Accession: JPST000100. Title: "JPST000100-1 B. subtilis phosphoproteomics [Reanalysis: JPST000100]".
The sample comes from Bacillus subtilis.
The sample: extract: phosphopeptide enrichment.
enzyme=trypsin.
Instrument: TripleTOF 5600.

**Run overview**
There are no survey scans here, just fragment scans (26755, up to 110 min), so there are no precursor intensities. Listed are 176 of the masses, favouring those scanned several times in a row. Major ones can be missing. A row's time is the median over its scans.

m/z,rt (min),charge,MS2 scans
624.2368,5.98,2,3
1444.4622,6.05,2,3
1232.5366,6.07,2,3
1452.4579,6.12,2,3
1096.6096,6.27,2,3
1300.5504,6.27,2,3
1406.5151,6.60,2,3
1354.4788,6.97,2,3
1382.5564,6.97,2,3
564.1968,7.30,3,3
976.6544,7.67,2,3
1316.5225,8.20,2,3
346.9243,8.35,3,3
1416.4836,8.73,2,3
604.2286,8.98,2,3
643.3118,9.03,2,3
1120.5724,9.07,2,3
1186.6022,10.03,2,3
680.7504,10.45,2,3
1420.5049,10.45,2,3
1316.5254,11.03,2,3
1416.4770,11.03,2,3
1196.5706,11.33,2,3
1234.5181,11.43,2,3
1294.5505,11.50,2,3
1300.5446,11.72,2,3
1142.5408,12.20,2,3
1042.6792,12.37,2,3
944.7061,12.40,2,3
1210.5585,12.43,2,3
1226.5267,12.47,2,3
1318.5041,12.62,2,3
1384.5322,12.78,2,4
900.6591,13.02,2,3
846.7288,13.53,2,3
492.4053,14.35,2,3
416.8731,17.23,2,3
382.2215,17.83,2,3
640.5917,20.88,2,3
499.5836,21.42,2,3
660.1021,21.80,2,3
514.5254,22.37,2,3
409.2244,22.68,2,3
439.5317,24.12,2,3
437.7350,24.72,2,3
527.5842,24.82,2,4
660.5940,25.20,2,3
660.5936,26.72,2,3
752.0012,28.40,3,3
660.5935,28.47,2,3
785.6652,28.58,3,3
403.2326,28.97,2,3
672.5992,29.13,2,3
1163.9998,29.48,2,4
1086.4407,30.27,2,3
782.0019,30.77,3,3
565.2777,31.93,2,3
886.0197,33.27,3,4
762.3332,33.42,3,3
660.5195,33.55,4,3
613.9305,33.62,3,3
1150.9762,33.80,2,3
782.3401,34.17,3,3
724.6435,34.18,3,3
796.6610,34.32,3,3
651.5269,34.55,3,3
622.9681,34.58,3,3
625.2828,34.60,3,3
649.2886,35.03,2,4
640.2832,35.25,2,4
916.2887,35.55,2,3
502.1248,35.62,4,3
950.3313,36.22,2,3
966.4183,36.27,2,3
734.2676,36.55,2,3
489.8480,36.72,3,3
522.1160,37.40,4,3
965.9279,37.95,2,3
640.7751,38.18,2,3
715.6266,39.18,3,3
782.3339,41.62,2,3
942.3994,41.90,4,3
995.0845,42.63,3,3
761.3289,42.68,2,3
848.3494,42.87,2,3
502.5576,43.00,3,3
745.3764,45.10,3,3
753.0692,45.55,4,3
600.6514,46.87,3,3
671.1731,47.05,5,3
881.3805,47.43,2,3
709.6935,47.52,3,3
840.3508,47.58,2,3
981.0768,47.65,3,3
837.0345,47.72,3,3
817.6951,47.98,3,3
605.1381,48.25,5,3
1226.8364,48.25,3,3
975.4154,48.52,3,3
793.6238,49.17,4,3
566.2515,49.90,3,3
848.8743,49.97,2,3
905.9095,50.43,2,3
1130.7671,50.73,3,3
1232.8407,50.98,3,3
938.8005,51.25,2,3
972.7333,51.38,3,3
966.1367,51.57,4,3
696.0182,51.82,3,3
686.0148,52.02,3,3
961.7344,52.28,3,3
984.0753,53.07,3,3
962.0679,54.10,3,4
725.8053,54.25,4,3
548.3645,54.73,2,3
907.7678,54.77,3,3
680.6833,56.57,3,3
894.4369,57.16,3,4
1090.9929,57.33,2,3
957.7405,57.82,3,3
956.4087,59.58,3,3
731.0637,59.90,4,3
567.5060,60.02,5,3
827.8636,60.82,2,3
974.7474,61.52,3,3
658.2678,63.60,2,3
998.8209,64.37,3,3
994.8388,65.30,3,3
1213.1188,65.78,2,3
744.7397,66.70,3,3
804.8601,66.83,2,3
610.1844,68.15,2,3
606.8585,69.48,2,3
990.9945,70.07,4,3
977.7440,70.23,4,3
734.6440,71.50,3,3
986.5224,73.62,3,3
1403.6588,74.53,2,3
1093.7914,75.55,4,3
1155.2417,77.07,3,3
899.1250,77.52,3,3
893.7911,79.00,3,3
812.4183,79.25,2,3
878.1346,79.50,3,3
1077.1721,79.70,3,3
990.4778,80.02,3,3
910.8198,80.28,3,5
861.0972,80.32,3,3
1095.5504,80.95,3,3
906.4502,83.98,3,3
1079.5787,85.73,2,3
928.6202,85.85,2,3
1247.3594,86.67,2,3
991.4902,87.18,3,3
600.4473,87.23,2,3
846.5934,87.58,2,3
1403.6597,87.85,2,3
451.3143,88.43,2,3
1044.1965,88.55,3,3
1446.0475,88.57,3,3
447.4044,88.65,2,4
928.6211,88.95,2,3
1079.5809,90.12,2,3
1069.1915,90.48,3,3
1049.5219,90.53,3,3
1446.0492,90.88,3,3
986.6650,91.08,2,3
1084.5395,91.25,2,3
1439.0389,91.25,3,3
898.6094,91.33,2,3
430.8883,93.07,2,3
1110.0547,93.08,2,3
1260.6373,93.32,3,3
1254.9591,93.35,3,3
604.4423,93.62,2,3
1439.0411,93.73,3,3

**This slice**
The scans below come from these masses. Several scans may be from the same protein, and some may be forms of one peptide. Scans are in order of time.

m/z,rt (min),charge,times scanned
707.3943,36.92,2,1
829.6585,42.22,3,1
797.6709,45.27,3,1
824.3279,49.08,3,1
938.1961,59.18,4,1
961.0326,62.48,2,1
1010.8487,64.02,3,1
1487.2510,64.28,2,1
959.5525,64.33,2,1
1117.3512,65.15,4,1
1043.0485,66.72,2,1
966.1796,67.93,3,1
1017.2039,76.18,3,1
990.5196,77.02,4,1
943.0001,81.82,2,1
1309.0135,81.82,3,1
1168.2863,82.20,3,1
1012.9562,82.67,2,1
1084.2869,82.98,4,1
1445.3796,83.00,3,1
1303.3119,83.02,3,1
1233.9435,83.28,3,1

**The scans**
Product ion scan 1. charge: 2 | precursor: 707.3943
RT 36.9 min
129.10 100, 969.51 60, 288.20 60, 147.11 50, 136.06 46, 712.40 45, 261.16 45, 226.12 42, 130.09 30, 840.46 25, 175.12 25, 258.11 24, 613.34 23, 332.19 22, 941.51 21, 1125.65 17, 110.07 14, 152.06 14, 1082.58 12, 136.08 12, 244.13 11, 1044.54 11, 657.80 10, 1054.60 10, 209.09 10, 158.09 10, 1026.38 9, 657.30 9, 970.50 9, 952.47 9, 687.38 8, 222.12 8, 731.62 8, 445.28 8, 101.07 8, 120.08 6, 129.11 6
What it could be:
- RAGINTVQELANK | 99%
Ions assigned: 101.07 -> imm. Q; 129.10 -> y1-H2O; 130.09 -> y1-NH3; 147.11 -> y1; 244.13 -> y2-NH3; 258.11 -> internal QE; 261.16 -> y2; 332.19 -> y3; 445.28 -> y4; 613.34 -> b6; 712.40 -> b7; 840.46 -> b8; 941.51 -> a9; 952.47 -> b9-NH3; 969.51 -> b9; 1054.60 -> a10; 1082.58 -> b10

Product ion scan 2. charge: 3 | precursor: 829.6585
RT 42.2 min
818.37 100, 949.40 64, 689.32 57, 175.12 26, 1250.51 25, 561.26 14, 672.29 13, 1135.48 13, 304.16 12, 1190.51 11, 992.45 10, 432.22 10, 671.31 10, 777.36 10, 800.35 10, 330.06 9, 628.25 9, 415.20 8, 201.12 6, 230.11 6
What it could be:
- IGET[+79.9663]HEGASQM[+15.9949]DWMEQEQER | 60%
- IGETHEGAS[+79.9663]QM[+15.9949]DWMEQEQER | 40%
Positional isomers that this scan does not fully resolve.
Ions assigned (top candidate): 175.12 -> y1; 304.16 -> y2; 415.20 -> y3-NH3; 432.22 -> y3; 561.26 -> y4; 671.31 -> y5-H2O; 672.29 -> y5-NH3; 689.32 -> y5; 777.36 -> b8-H3PO4; 800.35 -> y6-H2O; 818.37 -> y6; 949.40 -> y7; 992.45 -> b10-H3PO4; 1135.48 -> y8; 1250.51 -> y9

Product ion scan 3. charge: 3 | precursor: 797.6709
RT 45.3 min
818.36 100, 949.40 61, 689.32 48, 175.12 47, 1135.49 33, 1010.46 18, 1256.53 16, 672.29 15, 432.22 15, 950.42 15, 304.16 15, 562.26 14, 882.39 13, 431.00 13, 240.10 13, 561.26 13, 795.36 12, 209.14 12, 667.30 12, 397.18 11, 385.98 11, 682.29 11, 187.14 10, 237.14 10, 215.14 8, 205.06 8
What it could be:
- IGETHEGASQMDWMEQEQER | 99%
Ions assigned: 175.12 -> y1; 304.16 -> y2; 432.22 -> y3; 561.26 -> y4; 667.30 -> b6; 672.29 -> y5-NH3; 689.32 -> y5; 795.36 -> b8; 818.36 -> y6; 882.39 -> b9; 949.40 -> y7; 1010.46 -> b10; 1135.49 -> y8; 1256.53 -> b12

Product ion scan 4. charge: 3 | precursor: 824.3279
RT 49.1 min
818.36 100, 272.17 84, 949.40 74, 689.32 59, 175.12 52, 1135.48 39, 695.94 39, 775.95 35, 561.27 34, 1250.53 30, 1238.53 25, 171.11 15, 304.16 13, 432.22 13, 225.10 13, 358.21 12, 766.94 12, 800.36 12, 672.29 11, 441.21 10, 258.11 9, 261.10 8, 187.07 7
Compared with scan 3, the neutral mass is about 79.97 Da heavier. The peaks in common include that scan's y1, y2, y3, y4, y5, y6, y7 and y8.
What it could be:
- IGETHEGAS[+79.9663]QMDWMEQEQER | 65%
- IGET[+79.9663]HEGASQMDWMEQEQER | 35%
Positional isomers that this scan does not fully resolve.
Ions assigned (top candidate): 171.11 -> b2; 175.12 -> y1; 187.07 -> internal GE; 258.11 -> internal EQ; 304.16 -> y2; 432.22 -> y3; 561.27 -> y4; 672.29 -> y5-NH3; 689.32 -> y5; 800.36 -> y6-H2O; 818.36 -> y6; 949.40 -> y7; 1135.48 -> y8

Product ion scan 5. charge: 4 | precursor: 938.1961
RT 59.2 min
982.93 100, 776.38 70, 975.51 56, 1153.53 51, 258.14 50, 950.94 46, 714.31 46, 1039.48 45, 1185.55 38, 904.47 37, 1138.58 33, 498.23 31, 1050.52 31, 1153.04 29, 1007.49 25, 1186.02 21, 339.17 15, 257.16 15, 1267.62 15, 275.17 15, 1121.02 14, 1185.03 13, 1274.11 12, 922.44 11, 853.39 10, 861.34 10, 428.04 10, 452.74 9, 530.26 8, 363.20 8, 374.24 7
What it could be: unassigned

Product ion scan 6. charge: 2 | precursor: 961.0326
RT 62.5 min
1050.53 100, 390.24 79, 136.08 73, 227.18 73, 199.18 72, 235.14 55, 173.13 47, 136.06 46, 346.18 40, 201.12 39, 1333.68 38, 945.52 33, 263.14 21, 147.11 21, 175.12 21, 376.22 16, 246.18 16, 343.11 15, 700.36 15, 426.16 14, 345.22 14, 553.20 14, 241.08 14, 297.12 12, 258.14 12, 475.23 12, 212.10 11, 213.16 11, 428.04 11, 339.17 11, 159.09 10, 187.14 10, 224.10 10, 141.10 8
What it could be:
- IIYVVSDSVGETAELVVK | 90%
Ions assigned: 136.08 -> imm. Y; 147.11 -> y1; 199.18 -> a2; 213.16 -> internal LV; 227.18 -> b2; 235.14 -> internal YV-CO; 246.18 -> y2; 263.14 -> internal YV; 376.22 -> internal IYV; 390.24 -> b3; 945.52 -> y9; 1333.68 -> y13

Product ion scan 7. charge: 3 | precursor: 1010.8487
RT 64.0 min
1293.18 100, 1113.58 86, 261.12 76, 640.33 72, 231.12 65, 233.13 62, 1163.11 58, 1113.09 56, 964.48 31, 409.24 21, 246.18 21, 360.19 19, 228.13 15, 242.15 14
What it could be:
- VMTDPYVGKLTFFRVYSGTLDSGSYVK | 60%
- other | 40%
Ions assigned: 231.12 -> b2; 246.18 -> y2; 360.19 -> internal PYV; 409.24 -> y3; 640.33 -> y6; 1113.09 -> y20^2

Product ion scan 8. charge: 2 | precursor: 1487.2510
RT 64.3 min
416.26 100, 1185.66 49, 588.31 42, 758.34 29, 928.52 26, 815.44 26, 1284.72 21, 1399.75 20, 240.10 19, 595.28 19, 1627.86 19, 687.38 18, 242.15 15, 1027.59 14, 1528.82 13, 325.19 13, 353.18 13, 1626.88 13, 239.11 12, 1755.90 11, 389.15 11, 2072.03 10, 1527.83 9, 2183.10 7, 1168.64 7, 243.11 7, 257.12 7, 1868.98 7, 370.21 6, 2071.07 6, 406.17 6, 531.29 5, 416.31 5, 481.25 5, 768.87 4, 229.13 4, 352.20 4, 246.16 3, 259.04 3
What it could be:
- QQIQNYQSDIEVQDVGTVIQVGDGIAR | 99%
Ions assigned: 229.13 -> a2; 239.11 -> b2-H2O; 240.10 -> b2-NH3; 242.15 -> internal QI; 243.11 -> internal QN; 246.16 -> y2; 257.12 -> b2; 352.20 -> b3-H2O; 353.18 -> b3-NH3; 370.21 -> b3; 406.17 -> internal QNY; 416.26 -> y4; 531.29 -> y5; 588.31 -> y6; 595.28 -> b5-NH3; 687.38 -> y7; 758.34 -> b6-NH3; 815.44 -> y8; 928.52 -> y9; 1027.59 -> y10; 1168.64 -> y12-NH3; 1185.66 -> y12; 1284.72 -> y13; 1399.75 -> y14; 1626.88 -> y16; 1755.90 -> y17; 2071.07 -> y20

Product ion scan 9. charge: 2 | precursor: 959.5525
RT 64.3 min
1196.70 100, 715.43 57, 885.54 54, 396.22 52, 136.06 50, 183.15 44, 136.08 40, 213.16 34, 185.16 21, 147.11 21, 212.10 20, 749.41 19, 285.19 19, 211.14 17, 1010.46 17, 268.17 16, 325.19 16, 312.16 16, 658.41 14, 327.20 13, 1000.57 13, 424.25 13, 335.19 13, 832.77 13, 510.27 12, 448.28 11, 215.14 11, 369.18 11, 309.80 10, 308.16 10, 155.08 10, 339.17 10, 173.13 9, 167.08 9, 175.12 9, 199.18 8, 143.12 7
What it could be:
- IVNPLGQPVDGLGPILTSK | 99%
Ions assigned: 147.11 -> y1; 155.08 -> internal GP; 183.15 -> internal PL-CO; 185.16 -> a2; 211.14 -> internal PL; 212.10 -> internal NP; 213.16 -> b2; 215.14 -> internal LT; 268.17 -> internal PLG; 312.16 -> internal PVD; 325.19 -> internal NPL; 327.20 -> b3; 335.19 -> y3; 369.18 -> internal PVDG; 396.22 -> internal PLGQ; 424.25 -> b4; 448.28 -> y4; 658.41 -> y6; 715.43 -> y7; 885.54 -> y9; 1000.57 -> y10; 1196.70 -> y12

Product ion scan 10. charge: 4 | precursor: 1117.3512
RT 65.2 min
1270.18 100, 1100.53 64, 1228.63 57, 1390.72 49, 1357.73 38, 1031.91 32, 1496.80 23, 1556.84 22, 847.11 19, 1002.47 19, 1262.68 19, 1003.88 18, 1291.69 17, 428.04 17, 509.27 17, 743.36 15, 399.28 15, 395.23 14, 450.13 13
What it could be: no confident match

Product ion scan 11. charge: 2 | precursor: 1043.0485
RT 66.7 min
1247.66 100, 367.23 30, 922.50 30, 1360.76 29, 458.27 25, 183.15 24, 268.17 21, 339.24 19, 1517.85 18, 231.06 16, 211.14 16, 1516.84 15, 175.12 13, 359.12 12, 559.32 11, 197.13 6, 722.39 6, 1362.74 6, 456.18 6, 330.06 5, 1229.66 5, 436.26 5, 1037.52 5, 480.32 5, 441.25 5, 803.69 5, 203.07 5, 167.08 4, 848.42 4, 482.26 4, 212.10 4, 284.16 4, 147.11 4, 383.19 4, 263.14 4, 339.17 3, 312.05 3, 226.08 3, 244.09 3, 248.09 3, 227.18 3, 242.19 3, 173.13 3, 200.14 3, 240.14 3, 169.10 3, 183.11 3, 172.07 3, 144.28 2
What it could be:
- DDQPIGVIPIDSIYTPVSR | 99%
Ions assigned: 175.12 -> y1; 183.15 -> internal PI-CO; 197.13 -> internal PV; 203.07 -> a2; 211.14 -> internal PI; 231.06 -> b2; 244.09 -> internal DQ; 268.17 -> internal PIG; 359.12 -> b3; 367.23 -> internal PIGV; 441.25 -> y4-NH3; 456.18 -> b4; 458.27 -> y4; 480.32 -> internal PIGVI; 559.32 -> y5; 722.39 -> y6; 922.50 -> y8; 1037.52 -> y9; 1229.66 -> y11-H2O; 1247.66 -> y11; 1360.76 -> y12; 1516.84 -> y14; 1517.85 -> y14+i

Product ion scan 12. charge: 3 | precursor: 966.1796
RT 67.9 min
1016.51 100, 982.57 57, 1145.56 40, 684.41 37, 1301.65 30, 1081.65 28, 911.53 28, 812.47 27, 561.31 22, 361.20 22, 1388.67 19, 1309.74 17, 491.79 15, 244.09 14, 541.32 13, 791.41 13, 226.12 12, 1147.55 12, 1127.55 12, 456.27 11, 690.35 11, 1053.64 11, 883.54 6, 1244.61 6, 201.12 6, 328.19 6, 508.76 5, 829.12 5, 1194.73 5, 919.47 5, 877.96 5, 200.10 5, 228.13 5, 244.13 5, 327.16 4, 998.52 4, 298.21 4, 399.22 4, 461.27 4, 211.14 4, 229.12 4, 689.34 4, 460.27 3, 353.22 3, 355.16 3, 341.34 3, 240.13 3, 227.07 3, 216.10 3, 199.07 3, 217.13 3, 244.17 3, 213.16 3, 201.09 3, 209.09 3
What it could be:
- SLRVLDGAVAVLDAQSGVEPQTETVWR | 99%
Ions assigned: 200.10 -> internal AQ; 201.12 -> b2; 213.16 -> internal VL; 216.10 -> internal QS; 226.12 -> internal PQ; 228.13 -> internal GAV; 229.12 -> internal LD; 244.09 -> internal DGA; 244.13 -> internal SGV; 327.16 -> internal PQT; 328.19 -> internal VLD; 355.16 -> internal EPQ; 361.20 -> y2; 399.22 -> internal AVLD; 456.27 -> b9^2; 460.27 -> y3; 491.79 -> b10^2; 508.76 -> y8^2; 541.32 -> b11^2; 561.31 -> y4; 684.41 -> b6; 690.35 -> y5; 791.41 -> y6; 812.47 -> b8; 883.54 -> a9; 911.53 -> b9; 919.47 -> y7; 982.57 -> b10; 998.52 -> y8-H2O; 1016.51 -> y8; 1053.64 -> a11; 1081.65 -> b11; 1127.55 -> y9-H2O; 1145.56 -> y9; 1194.73 -> b12; 1244.61 -> y10; 1301.65 -> y11; 1309.74 -> b13; 1388.67 -> y12

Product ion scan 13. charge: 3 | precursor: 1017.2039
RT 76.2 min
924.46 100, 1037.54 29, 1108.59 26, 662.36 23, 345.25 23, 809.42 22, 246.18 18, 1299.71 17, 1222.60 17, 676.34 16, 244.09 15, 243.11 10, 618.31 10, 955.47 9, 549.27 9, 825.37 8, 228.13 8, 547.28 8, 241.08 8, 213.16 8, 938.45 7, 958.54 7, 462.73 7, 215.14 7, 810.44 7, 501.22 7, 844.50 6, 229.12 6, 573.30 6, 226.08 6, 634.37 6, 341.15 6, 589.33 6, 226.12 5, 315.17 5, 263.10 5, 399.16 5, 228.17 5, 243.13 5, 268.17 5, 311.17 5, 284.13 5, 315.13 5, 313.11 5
What it could be:
- RYASALFDIANESAQLNQVEEELIVVK | 90%
Ions assigned: 213.16 -> internal IV; 215.14 -> internal EL-CO; 226.08 -> internal NE-H2O; 228.13 -> internal LN; 228.17 -> y2-H2O; 229.12 -> internal DI; 243.11 -> internal NQ; 243.13 -> internal EL; 244.09 -> internal NE; 246.18 -> y2; 263.10 -> internal FD; 315.13 -> internal ANE; 345.25 -> y3; 462.73 -> b8^2; 501.22 -> internal EEEL; 549.27 -> b5; 662.36 -> b6; 676.34 -> b12^2; 809.42 -> b7; 924.46 -> b8; 958.54 -> y8; 1037.54 -> b9; 1108.59 -> b10; 1222.60 -> b11; 1299.71 -> y11

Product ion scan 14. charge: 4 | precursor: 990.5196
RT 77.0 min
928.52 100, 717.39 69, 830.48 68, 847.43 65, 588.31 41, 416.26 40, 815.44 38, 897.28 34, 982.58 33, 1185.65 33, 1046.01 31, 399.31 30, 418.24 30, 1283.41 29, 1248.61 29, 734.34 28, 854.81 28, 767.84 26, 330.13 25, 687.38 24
What it could be:
- AEEISTLIKQQIQNYQSDIEVQDVGTVIQVGDGIAR as its M+1 isotope | 45%
- AEEISTLIKQQIQN[+0.9840]YQSDIEVQDVGTVIQVGDGIAR | 5%
- other | 50%
Either deamidation, or the instrument picked a heavier isotope.
Ions assigned (top candidate): 330.13 -> b3; 416.26 -> y4; 588.31 -> y6; 687.38 -> y7; 815.44 -> y8; 928.52 -> y9; 1185.65 -> y12

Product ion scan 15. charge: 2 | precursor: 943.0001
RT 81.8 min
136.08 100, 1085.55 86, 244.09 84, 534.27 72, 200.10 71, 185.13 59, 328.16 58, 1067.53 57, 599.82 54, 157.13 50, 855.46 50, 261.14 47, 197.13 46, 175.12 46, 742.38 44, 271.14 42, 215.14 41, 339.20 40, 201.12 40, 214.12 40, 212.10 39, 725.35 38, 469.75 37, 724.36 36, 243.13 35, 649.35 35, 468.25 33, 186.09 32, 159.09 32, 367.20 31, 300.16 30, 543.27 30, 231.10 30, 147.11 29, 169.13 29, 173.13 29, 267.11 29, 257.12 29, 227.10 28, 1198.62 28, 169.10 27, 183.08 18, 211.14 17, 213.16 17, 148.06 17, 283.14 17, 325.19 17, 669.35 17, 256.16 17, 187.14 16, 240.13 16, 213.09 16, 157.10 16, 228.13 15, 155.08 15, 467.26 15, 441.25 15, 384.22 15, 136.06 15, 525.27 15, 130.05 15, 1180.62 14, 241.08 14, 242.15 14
What it could be:
- QAAITQEITEIVGGAAALE | 99%
Ions assigned: 130.05 -> y1-H2O; 148.06 -> y1; 183.08 -> b2-NH3; 186.09 -> internal GGA; 200.10 -> b2; 214.12 -> internal VGG; 243.13 -> y2-H2O; 256.16 -> internal AAI; 257.12 -> internal GGAA; 261.14 -> y2; 271.14 -> b3; 367.20 -> b4-NH3; 384.22 -> b4; 467.26 -> b5-H2O; 468.25 -> b5-NH3; 724.36 -> b7-H2O; 725.35 -> b7-NH3; 742.38 -> b7; 855.46 -> b8; 1067.53 -> b10-H2O; 1085.55 -> b10; 1180.62 -> b11-H2O; 1198.62 -> b11

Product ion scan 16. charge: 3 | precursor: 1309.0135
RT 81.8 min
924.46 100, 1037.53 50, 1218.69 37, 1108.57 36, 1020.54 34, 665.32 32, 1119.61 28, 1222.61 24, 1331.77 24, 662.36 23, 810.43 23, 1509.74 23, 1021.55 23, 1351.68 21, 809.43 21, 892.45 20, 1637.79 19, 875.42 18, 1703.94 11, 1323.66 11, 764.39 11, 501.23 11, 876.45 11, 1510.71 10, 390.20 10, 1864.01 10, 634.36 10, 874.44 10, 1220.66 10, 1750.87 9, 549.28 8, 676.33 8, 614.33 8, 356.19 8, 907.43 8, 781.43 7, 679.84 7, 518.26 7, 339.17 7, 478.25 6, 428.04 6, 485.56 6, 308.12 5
What it could be:
- RYASALFDIANESAQLNQVEEELIVVKQVFQNEK as its M+2 isotope | 90%
- RYASALFDIANESAQLN[+0.9840]QVEEELIVVKQVFQNEK as its M+1 isotope | 5%
Either deamidation, or the instrument picked a heavier isotope.
Ions assigned (top candidate): 356.19 -> internal QLN; 390.20 -> y3; 478.25 -> b4; 501.23 -> y4-NH3; 518.26 -> y4; 549.28 -> b5; 634.36 -> a6; 662.36 -> b6; 665.32 -> y5; 676.33 -> b12^2; 764.39 -> y6; 781.43 -> a7; 809.43 -> b7; 810.43 -> b7+i; 874.44 -> y7-H2O; 875.42 -> y7-NH3; 892.45 -> y7; 907.43 -> b8-NH3; 924.46 -> b8; 1020.54 -> y8; 1021.55 -> y17-NH3^2; 1037.53 -> b9; 1108.57 -> b10; 1119.61 -> y9; 1218.69 -> y10; 1222.61 -> b11; 1323.66 -> a12; 1331.77 -> y11; 1351.68 -> b12; 1509.74 -> b14; 1637.79 -> b15; 1750.87 -> b16

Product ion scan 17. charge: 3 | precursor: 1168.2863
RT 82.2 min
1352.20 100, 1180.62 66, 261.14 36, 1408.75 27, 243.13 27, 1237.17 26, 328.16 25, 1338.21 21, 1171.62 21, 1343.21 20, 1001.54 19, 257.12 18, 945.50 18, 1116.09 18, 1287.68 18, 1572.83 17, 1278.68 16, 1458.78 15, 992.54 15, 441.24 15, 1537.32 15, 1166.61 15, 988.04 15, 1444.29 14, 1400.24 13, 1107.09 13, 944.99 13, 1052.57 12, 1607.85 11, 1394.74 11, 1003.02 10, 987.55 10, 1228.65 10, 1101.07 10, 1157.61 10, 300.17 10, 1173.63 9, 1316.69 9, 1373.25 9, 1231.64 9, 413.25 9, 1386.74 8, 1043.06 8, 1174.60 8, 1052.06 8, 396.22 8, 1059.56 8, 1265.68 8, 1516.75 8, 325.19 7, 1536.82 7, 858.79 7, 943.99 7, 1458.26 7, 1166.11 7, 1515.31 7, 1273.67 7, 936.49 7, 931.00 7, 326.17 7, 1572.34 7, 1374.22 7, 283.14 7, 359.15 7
What it could be:
- ELIDSLSLSYNRARQAAITQEITEIVGGAAALE | 90%
Ions assigned: 243.13 -> b2; 257.12 -> internal GGAA; 261.14 -> y2; 359.15 -> internal TQE; 936.49 -> b17-NH3^2; 944.99 -> b17^2; 945.50 -> b17^2+i; 992.54 -> b18-H2O^2; 1001.54 -> b18^2; 1043.06 -> b19-H2O^2; 1052.06 -> b19^2; 1052.57 -> b19^2+i; 1107.09 -> b20-H2O^2; 1116.09 -> b20^2; 1171.62 -> b21-H2O^2; 1180.62 -> b21^2; 1228.65 -> b22-NH3^2; 1237.17 -> b22^2; 1278.68 -> b23-H2O^2; 1287.68 -> b23^2; 1316.69 -> y25^2; 1343.21 -> b24-H2O^2; 1352.20 -> b24^2; 1373.25 -> y26^2; 1400.24 -> b25-NH3^2; 1408.75 -> b25^2; 1458.26 -> b26^2; 1515.31 -> b28^2

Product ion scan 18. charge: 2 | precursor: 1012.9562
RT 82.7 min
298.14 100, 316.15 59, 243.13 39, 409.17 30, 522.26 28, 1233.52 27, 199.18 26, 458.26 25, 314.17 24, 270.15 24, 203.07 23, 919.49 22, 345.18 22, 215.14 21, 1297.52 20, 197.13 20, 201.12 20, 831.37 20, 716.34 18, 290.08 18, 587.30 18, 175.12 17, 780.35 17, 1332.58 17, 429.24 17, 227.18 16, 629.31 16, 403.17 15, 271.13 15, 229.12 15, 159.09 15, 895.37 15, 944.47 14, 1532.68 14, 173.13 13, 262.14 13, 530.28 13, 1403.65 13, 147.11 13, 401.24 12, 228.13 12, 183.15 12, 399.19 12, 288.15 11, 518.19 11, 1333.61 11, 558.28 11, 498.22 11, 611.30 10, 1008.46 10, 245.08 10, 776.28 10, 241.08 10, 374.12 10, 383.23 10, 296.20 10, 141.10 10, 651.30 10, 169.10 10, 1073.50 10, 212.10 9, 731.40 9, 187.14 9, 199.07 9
What it could be:
- N[+0.9840]SLIEAVC[+57.0215]ELDEELM[+15.9949]DK | 99%
Ions assigned: 147.11 -> y1; 203.07 -> b2; 262.14 -> y2; 288.15 -> a3; 298.14 -> b3-H2O; 314.17 -> internal IEA; 316.15 -> b3; 345.18 -> y3-CH4SO; 374.12 -> internal DEE; 401.24 -> a4; 403.17 -> internal C[+57.0215]EL; 409.17 -> y3; 429.24 -> b4; 458.26 -> y4-CH4SO; 518.19 -> internal C[+57.0215]ELD; 522.26 -> y4; 530.28 -> a5; 558.28 -> b5; 587.30 -> y5-CH4SO; 611.30 -> b6-H2O; 629.31 -> b6; 651.30 -> y5; 716.34 -> y6-CH4SO; 780.35 -> y6; 831.37 -> y7-CH4SO; 895.37 -> y7; 1008.46 -> y8; 1073.50 -> y9-CH4SO; 1233.52 -> y10-CH4SO; 1297.52 -> y10; 1532.68 -> y13-CH4SO

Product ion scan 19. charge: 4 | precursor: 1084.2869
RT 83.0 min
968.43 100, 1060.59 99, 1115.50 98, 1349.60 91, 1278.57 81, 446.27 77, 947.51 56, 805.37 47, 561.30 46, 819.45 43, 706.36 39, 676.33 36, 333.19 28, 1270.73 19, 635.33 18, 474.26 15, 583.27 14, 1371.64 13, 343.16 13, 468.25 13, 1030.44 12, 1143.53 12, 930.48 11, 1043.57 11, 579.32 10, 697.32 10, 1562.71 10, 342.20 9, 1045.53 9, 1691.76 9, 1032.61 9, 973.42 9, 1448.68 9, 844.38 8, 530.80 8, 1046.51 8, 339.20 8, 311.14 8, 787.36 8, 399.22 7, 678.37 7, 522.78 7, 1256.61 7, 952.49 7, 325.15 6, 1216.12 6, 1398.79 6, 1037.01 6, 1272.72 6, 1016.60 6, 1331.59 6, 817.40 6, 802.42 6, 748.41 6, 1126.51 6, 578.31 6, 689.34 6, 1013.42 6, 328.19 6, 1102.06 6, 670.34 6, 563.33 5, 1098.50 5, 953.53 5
What it could be:
- LQANAHAIQLPIGAEDNFEGIIDLVENVAYFYEDDLGTR | 99%
Ions assigned: 311.14 -> internal YF; 325.15 -> internal VEN-H2O; 328.19 -> internal DLV; 333.19 -> y3; 339.20 -> internal QLP; 342.20 -> internal IID; 343.16 -> internal VEN; 399.22 -> internal GIID; 446.27 -> y4; 468.25 -> internal PIGAE; 474.26 -> b9^2; 530.80 -> b10^2; 561.30 -> y5; 579.32 -> b11^2; 583.27 -> internal PIGAED; 635.33 -> b6; 676.33 -> y6; 678.37 -> a7; 689.34 -> b7-NH3; 706.36 -> b7; 787.36 -> y7-H2O; 802.42 -> b8-NH3; 805.37 -> y7; 819.45 -> b8; 930.48 -> b9-NH3; 947.51 -> b9; 952.49 -> b18^2; 968.43 -> y8; 1037.01 -> b20-NH3^2; 1043.57 -> b10-NH3; 1045.53 -> b20^2; 1060.59 -> b10; 1102.06 -> b21^2; 1115.50 -> y9; 1216.12 -> b23^2; 1270.73 -> b12; 1278.57 -> y10; 1331.59 -> y11-H2O; 1349.60 -> y11; 1398.79 -> b14; 1448.68 -> y12; 1562.71 -> y13; 1691.76 -> y14

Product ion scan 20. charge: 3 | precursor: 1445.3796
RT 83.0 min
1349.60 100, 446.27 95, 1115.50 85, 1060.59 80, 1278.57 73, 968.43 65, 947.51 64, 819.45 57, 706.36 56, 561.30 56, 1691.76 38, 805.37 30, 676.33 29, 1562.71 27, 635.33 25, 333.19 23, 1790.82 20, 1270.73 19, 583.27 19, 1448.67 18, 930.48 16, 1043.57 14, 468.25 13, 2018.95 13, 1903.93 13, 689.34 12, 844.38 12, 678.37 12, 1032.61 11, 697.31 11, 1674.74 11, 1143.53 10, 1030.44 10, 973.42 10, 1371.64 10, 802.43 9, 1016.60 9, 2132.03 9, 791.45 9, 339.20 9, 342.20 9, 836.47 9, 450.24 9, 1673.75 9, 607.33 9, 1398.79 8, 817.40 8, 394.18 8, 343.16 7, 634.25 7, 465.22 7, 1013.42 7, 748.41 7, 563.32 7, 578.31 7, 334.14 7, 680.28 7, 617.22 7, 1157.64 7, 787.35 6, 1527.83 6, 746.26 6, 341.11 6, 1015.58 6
Same neutral mass as scan 19, in a different charge state and at about the same time. Shared peaks include that scan's y7, y8, y9, y10, y11, y12, y13 and y14.
What it could be:
- LQANAHAIQLPIGAEDNFEGIIDLVENVAYFYEDDLGTR | 99%
Ions assigned: 333.19 -> y3; 334.14 -> internal FEG; 339.20 -> internal QLP; 342.20 -> internal IID; 343.16 -> internal VEN; 394.18 -> y7-H2O^2; 446.27 -> y4; 450.24 -> internal HAIQ; 468.25 -> internal PIGAE; 561.30 -> y5; 583.27 -> internal PIGAED; 607.33 -> a6; 635.33 -> b6; 676.33 -> y6; 678.37 -> a7; 689.34 -> b7-NH3; 706.36 -> b7; 787.35 -> y7-H2O; 791.45 -> a8; 802.43 -> b8-NH3; 805.37 -> y7; 819.45 -> b8; 930.48 -> b9-NH3; 947.51 -> b9; 968.43 -> y8; 1043.57 -> b10-NH3; 1060.59 -> b10; 1115.50 -> y9; 1157.64 -> b11; 1270.73 -> b12; 1278.57 -> y10; 1349.60 -> y11; 1398.79 -> b14; 1448.67 -> y12; 1527.83 -> b15; 1562.71 -> y13; 1673.75 -> y14-H2O; 1674.74 -> y14-NH3; 1691.76 -> y14; 1790.82 -> y15; 2018.95 -> y17; 2132.03 -> y18

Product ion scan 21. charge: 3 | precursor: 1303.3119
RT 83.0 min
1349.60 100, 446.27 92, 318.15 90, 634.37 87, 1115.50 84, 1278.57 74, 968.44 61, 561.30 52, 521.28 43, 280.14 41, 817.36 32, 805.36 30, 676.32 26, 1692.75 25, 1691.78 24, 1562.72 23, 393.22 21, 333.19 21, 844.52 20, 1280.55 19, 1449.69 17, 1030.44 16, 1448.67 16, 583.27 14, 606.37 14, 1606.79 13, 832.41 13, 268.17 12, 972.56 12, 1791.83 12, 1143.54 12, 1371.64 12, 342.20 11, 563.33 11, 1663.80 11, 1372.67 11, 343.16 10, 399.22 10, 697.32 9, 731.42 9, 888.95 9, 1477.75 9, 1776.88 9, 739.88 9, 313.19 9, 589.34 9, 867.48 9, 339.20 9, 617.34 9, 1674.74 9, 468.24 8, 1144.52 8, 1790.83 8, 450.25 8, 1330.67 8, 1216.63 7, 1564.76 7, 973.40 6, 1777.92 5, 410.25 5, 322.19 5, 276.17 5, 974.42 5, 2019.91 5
Compared with scan 20, the neutral mass is about 426.20 Da lighter. Shared peaks include that scan's y7, y8, y9, y10, y11, y12, y13 and y15.
What it could be:
- AHAIQLPIGAEDNFEGIIDLVENVAYFYEDDLGTR | 99%
Ions assigned: 268.17 -> internal PIG; 276.17 -> y2; 280.14 -> b3; 313.19 -> internal AIQ; 322.19 -> internal HAI; 333.19 -> y3; 339.20 -> internal QLP; 342.20 -> internal IID; 343.16 -> internal VEN; 393.22 -> b4; 399.22 -> internal GIID; 446.27 -> y4; 450.25 -> internal HAIQ; 468.24 -> internal PIGAE; 521.28 -> b5; 561.30 -> y5; 583.27 -> internal PIGAED; 606.37 -> a6; 617.34 -> b6-NH3; 634.37 -> b6; 676.32 -> y6; 731.42 -> b7; 805.36 -> y7; 832.41 -> b16^2; 888.95 -> b17^2; 968.44 -> y8; 972.56 -> b10; 1115.50 -> y9; 1216.63 -> b12; 1278.57 -> y10; 1330.67 -> b13; 1349.60 -> y11; 1448.67 -> y12; 1477.75 -> b14; 1562.72 -> y13; 1606.79 -> b15; 1663.80 -> b16; 1674.74 -> y14-NH3; 1790.83 -> y15; 1791.83 -> y15+i

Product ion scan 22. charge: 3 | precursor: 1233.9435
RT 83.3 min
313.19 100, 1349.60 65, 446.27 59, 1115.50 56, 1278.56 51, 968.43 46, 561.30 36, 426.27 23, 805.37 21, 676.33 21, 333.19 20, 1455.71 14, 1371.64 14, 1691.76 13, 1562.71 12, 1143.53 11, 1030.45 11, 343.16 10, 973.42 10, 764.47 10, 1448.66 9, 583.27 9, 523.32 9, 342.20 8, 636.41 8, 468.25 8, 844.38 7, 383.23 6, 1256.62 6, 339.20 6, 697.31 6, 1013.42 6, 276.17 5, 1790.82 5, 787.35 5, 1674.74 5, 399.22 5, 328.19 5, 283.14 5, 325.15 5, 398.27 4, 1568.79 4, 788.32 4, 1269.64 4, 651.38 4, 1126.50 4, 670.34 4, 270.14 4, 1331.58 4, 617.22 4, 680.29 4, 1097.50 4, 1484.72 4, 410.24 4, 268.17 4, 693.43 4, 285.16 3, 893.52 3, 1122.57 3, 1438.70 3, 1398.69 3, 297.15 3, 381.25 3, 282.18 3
Against scan 21, this peptide measures about 208.11 Da lighter. Recurring here: that scan's y7, y8, y9, y10, y11, y12, y13 and y15. Shifted by that mass: scan 21's b5 to 313.19 (b3 here), b6 to 426.27 (b4 here), b7 to 523.32 (b5 here), b10 to 764.47 (b8 here), b13 to 1122.57 (b11 here).
What it could be:
- AIQLPIGAEDNFEGIIDLVENVAYFYEDDLGTR | 99%
Ions assigned: 268.17 -> internal PIG; 276.17 -> y2; 285.16 -> internal NVA; 313.19 -> b3; 325.15 -> internal VEN-H2O; 328.19 -> internal DLV; 333.19 -> y3; 339.20 -> internal QLP; 342.20 -> internal IID; 343.16 -> internal VEN; 381.25 -> internal LPIG; 398.27 -> a4; 399.22 -> internal GIID; 426.27 -> b4; 446.27 -> y4; 468.25 -> internal PIGAE; 523.32 -> b5; 561.30 -> y5; 583.27 -> internal PIGAED; 636.41 -> b6; 676.33 -> y6; 693.43 -> b7; 764.47 -> b8; 805.37 -> y7; 893.52 -> b9; 968.43 -> y8; 1097.50 -> y9-H2O; 1115.50 -> y9; 1122.57 -> b11; 1269.64 -> b12; 1278.56 -> y10; 1331.58 -> y11-H2O; 1349.60 -> y11; 1398.69 -> b13; 1438.70 -> b14-NH3; 1448.66 -> y12; 1455.71 -> b14; 1562.71 -> y13; 1568.79 -> b15; 1674.74 -> y14-NH3; 1691.76 -> y14; 1790.82 -> y15

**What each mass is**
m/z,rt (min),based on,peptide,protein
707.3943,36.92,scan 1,RAGINTVQELANK,rpoA
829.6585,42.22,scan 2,IGET[+79.9663]HEGASQM[+15.9949]DWMEQEQER (site uncertain),fusA
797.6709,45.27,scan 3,IGETHEGASQMDWMEQEQER,fusA
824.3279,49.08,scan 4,IGETHEGAS[+79.9663]QMDWMEQEQER (site uncertain),fusA
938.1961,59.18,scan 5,unlabelled,-
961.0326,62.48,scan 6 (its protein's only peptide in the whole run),IIYVVSDSVGETAELVVK,yqfL (rests on one peptide)
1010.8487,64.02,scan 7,VMTDPYVGKLTFFRVYSGTLDSGSYVK (uncertain),"fusA, if the peptide is right"
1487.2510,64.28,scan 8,QQIQNYQSDIEVQDVGTVIQVGDGIAR,atpA
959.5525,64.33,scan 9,IVNPLGQPVDGLGPILTSK,atpA
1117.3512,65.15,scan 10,unlabelled,-
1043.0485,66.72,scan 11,DDQPIGVIPIDSIYTPVSR,rpoA
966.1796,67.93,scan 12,SLRVLDGAVAVLDAQSGVEPQTETVWR,fusA
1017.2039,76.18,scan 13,RYASALFDIANESAQLNQVEEELIVVK,atpH
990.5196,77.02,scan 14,AEEISTLIKQQIQNYQSDIEVQDVGTVIQVGDGIAR as its M+1 isotope (only a guess),"atpA, if the peptide is right"
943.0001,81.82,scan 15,QAAITQEITEIVGGAAALE,atpG
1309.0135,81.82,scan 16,RYASALFDIANESAQLNQVEEELIVVKQVFQNEK as its M+2 isotope,atpH
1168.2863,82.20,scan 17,ELIDSLSLSYNRARQAAITQEITEIVGGAAALE,atpG
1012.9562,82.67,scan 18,N[+0.9840]SLIEAVC[+57.0215]ELDEELM[+15.9949]DK,fusA
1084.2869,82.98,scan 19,LQANAHAIQLPIGAEDNFEGIIDLVENVAYFYEDDLGTR,fusA
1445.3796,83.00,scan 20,LQANAHAIQLPIGAEDNFEGIIDLVENVAYFYEDDLGTR,fusA
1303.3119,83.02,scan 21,AHAIQLPIGAEDNFEGIIDLVENVAYFYEDDLGTR,fusA
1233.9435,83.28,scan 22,AIQLPIGAEDNFEGIIDLVENVAYFYEDDLGTR,fusA

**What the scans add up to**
- Scans 1 and 11: 2 peptides of DNA-directed RNA polymerase subunit alpha (rpoA, P20429). These scans cover residues 157-175 and 268-280 of its 314 residues.
- Scans 2, 3, 4, 12, 18, 19, 20, 21 and 22: 6 peptides of Elongation factor G (fusA, P80868). These scans cover residues 40-59, 95-121, 155-193 and 212-228 of its 692 residues. Scan 7 may belong here too.
- Scans 8 and 9: 2 peptides of ATP synthase subunit alpha (atpA, P37808). These scans cover residues 14-40 and 107-125 of its 502 residues. Scan 14 may belong here too.
- Scans 13 and 16: 2 peptides of ATP synthase subunit delta (atpH, P37811). These scans cover residues 9-42 of its 181 residues.
- Scans 15 and 17: 2 peptides of ATP synthase gamma chain (atpG, P37810). These scans cover residues 255-287 of its 287 residues.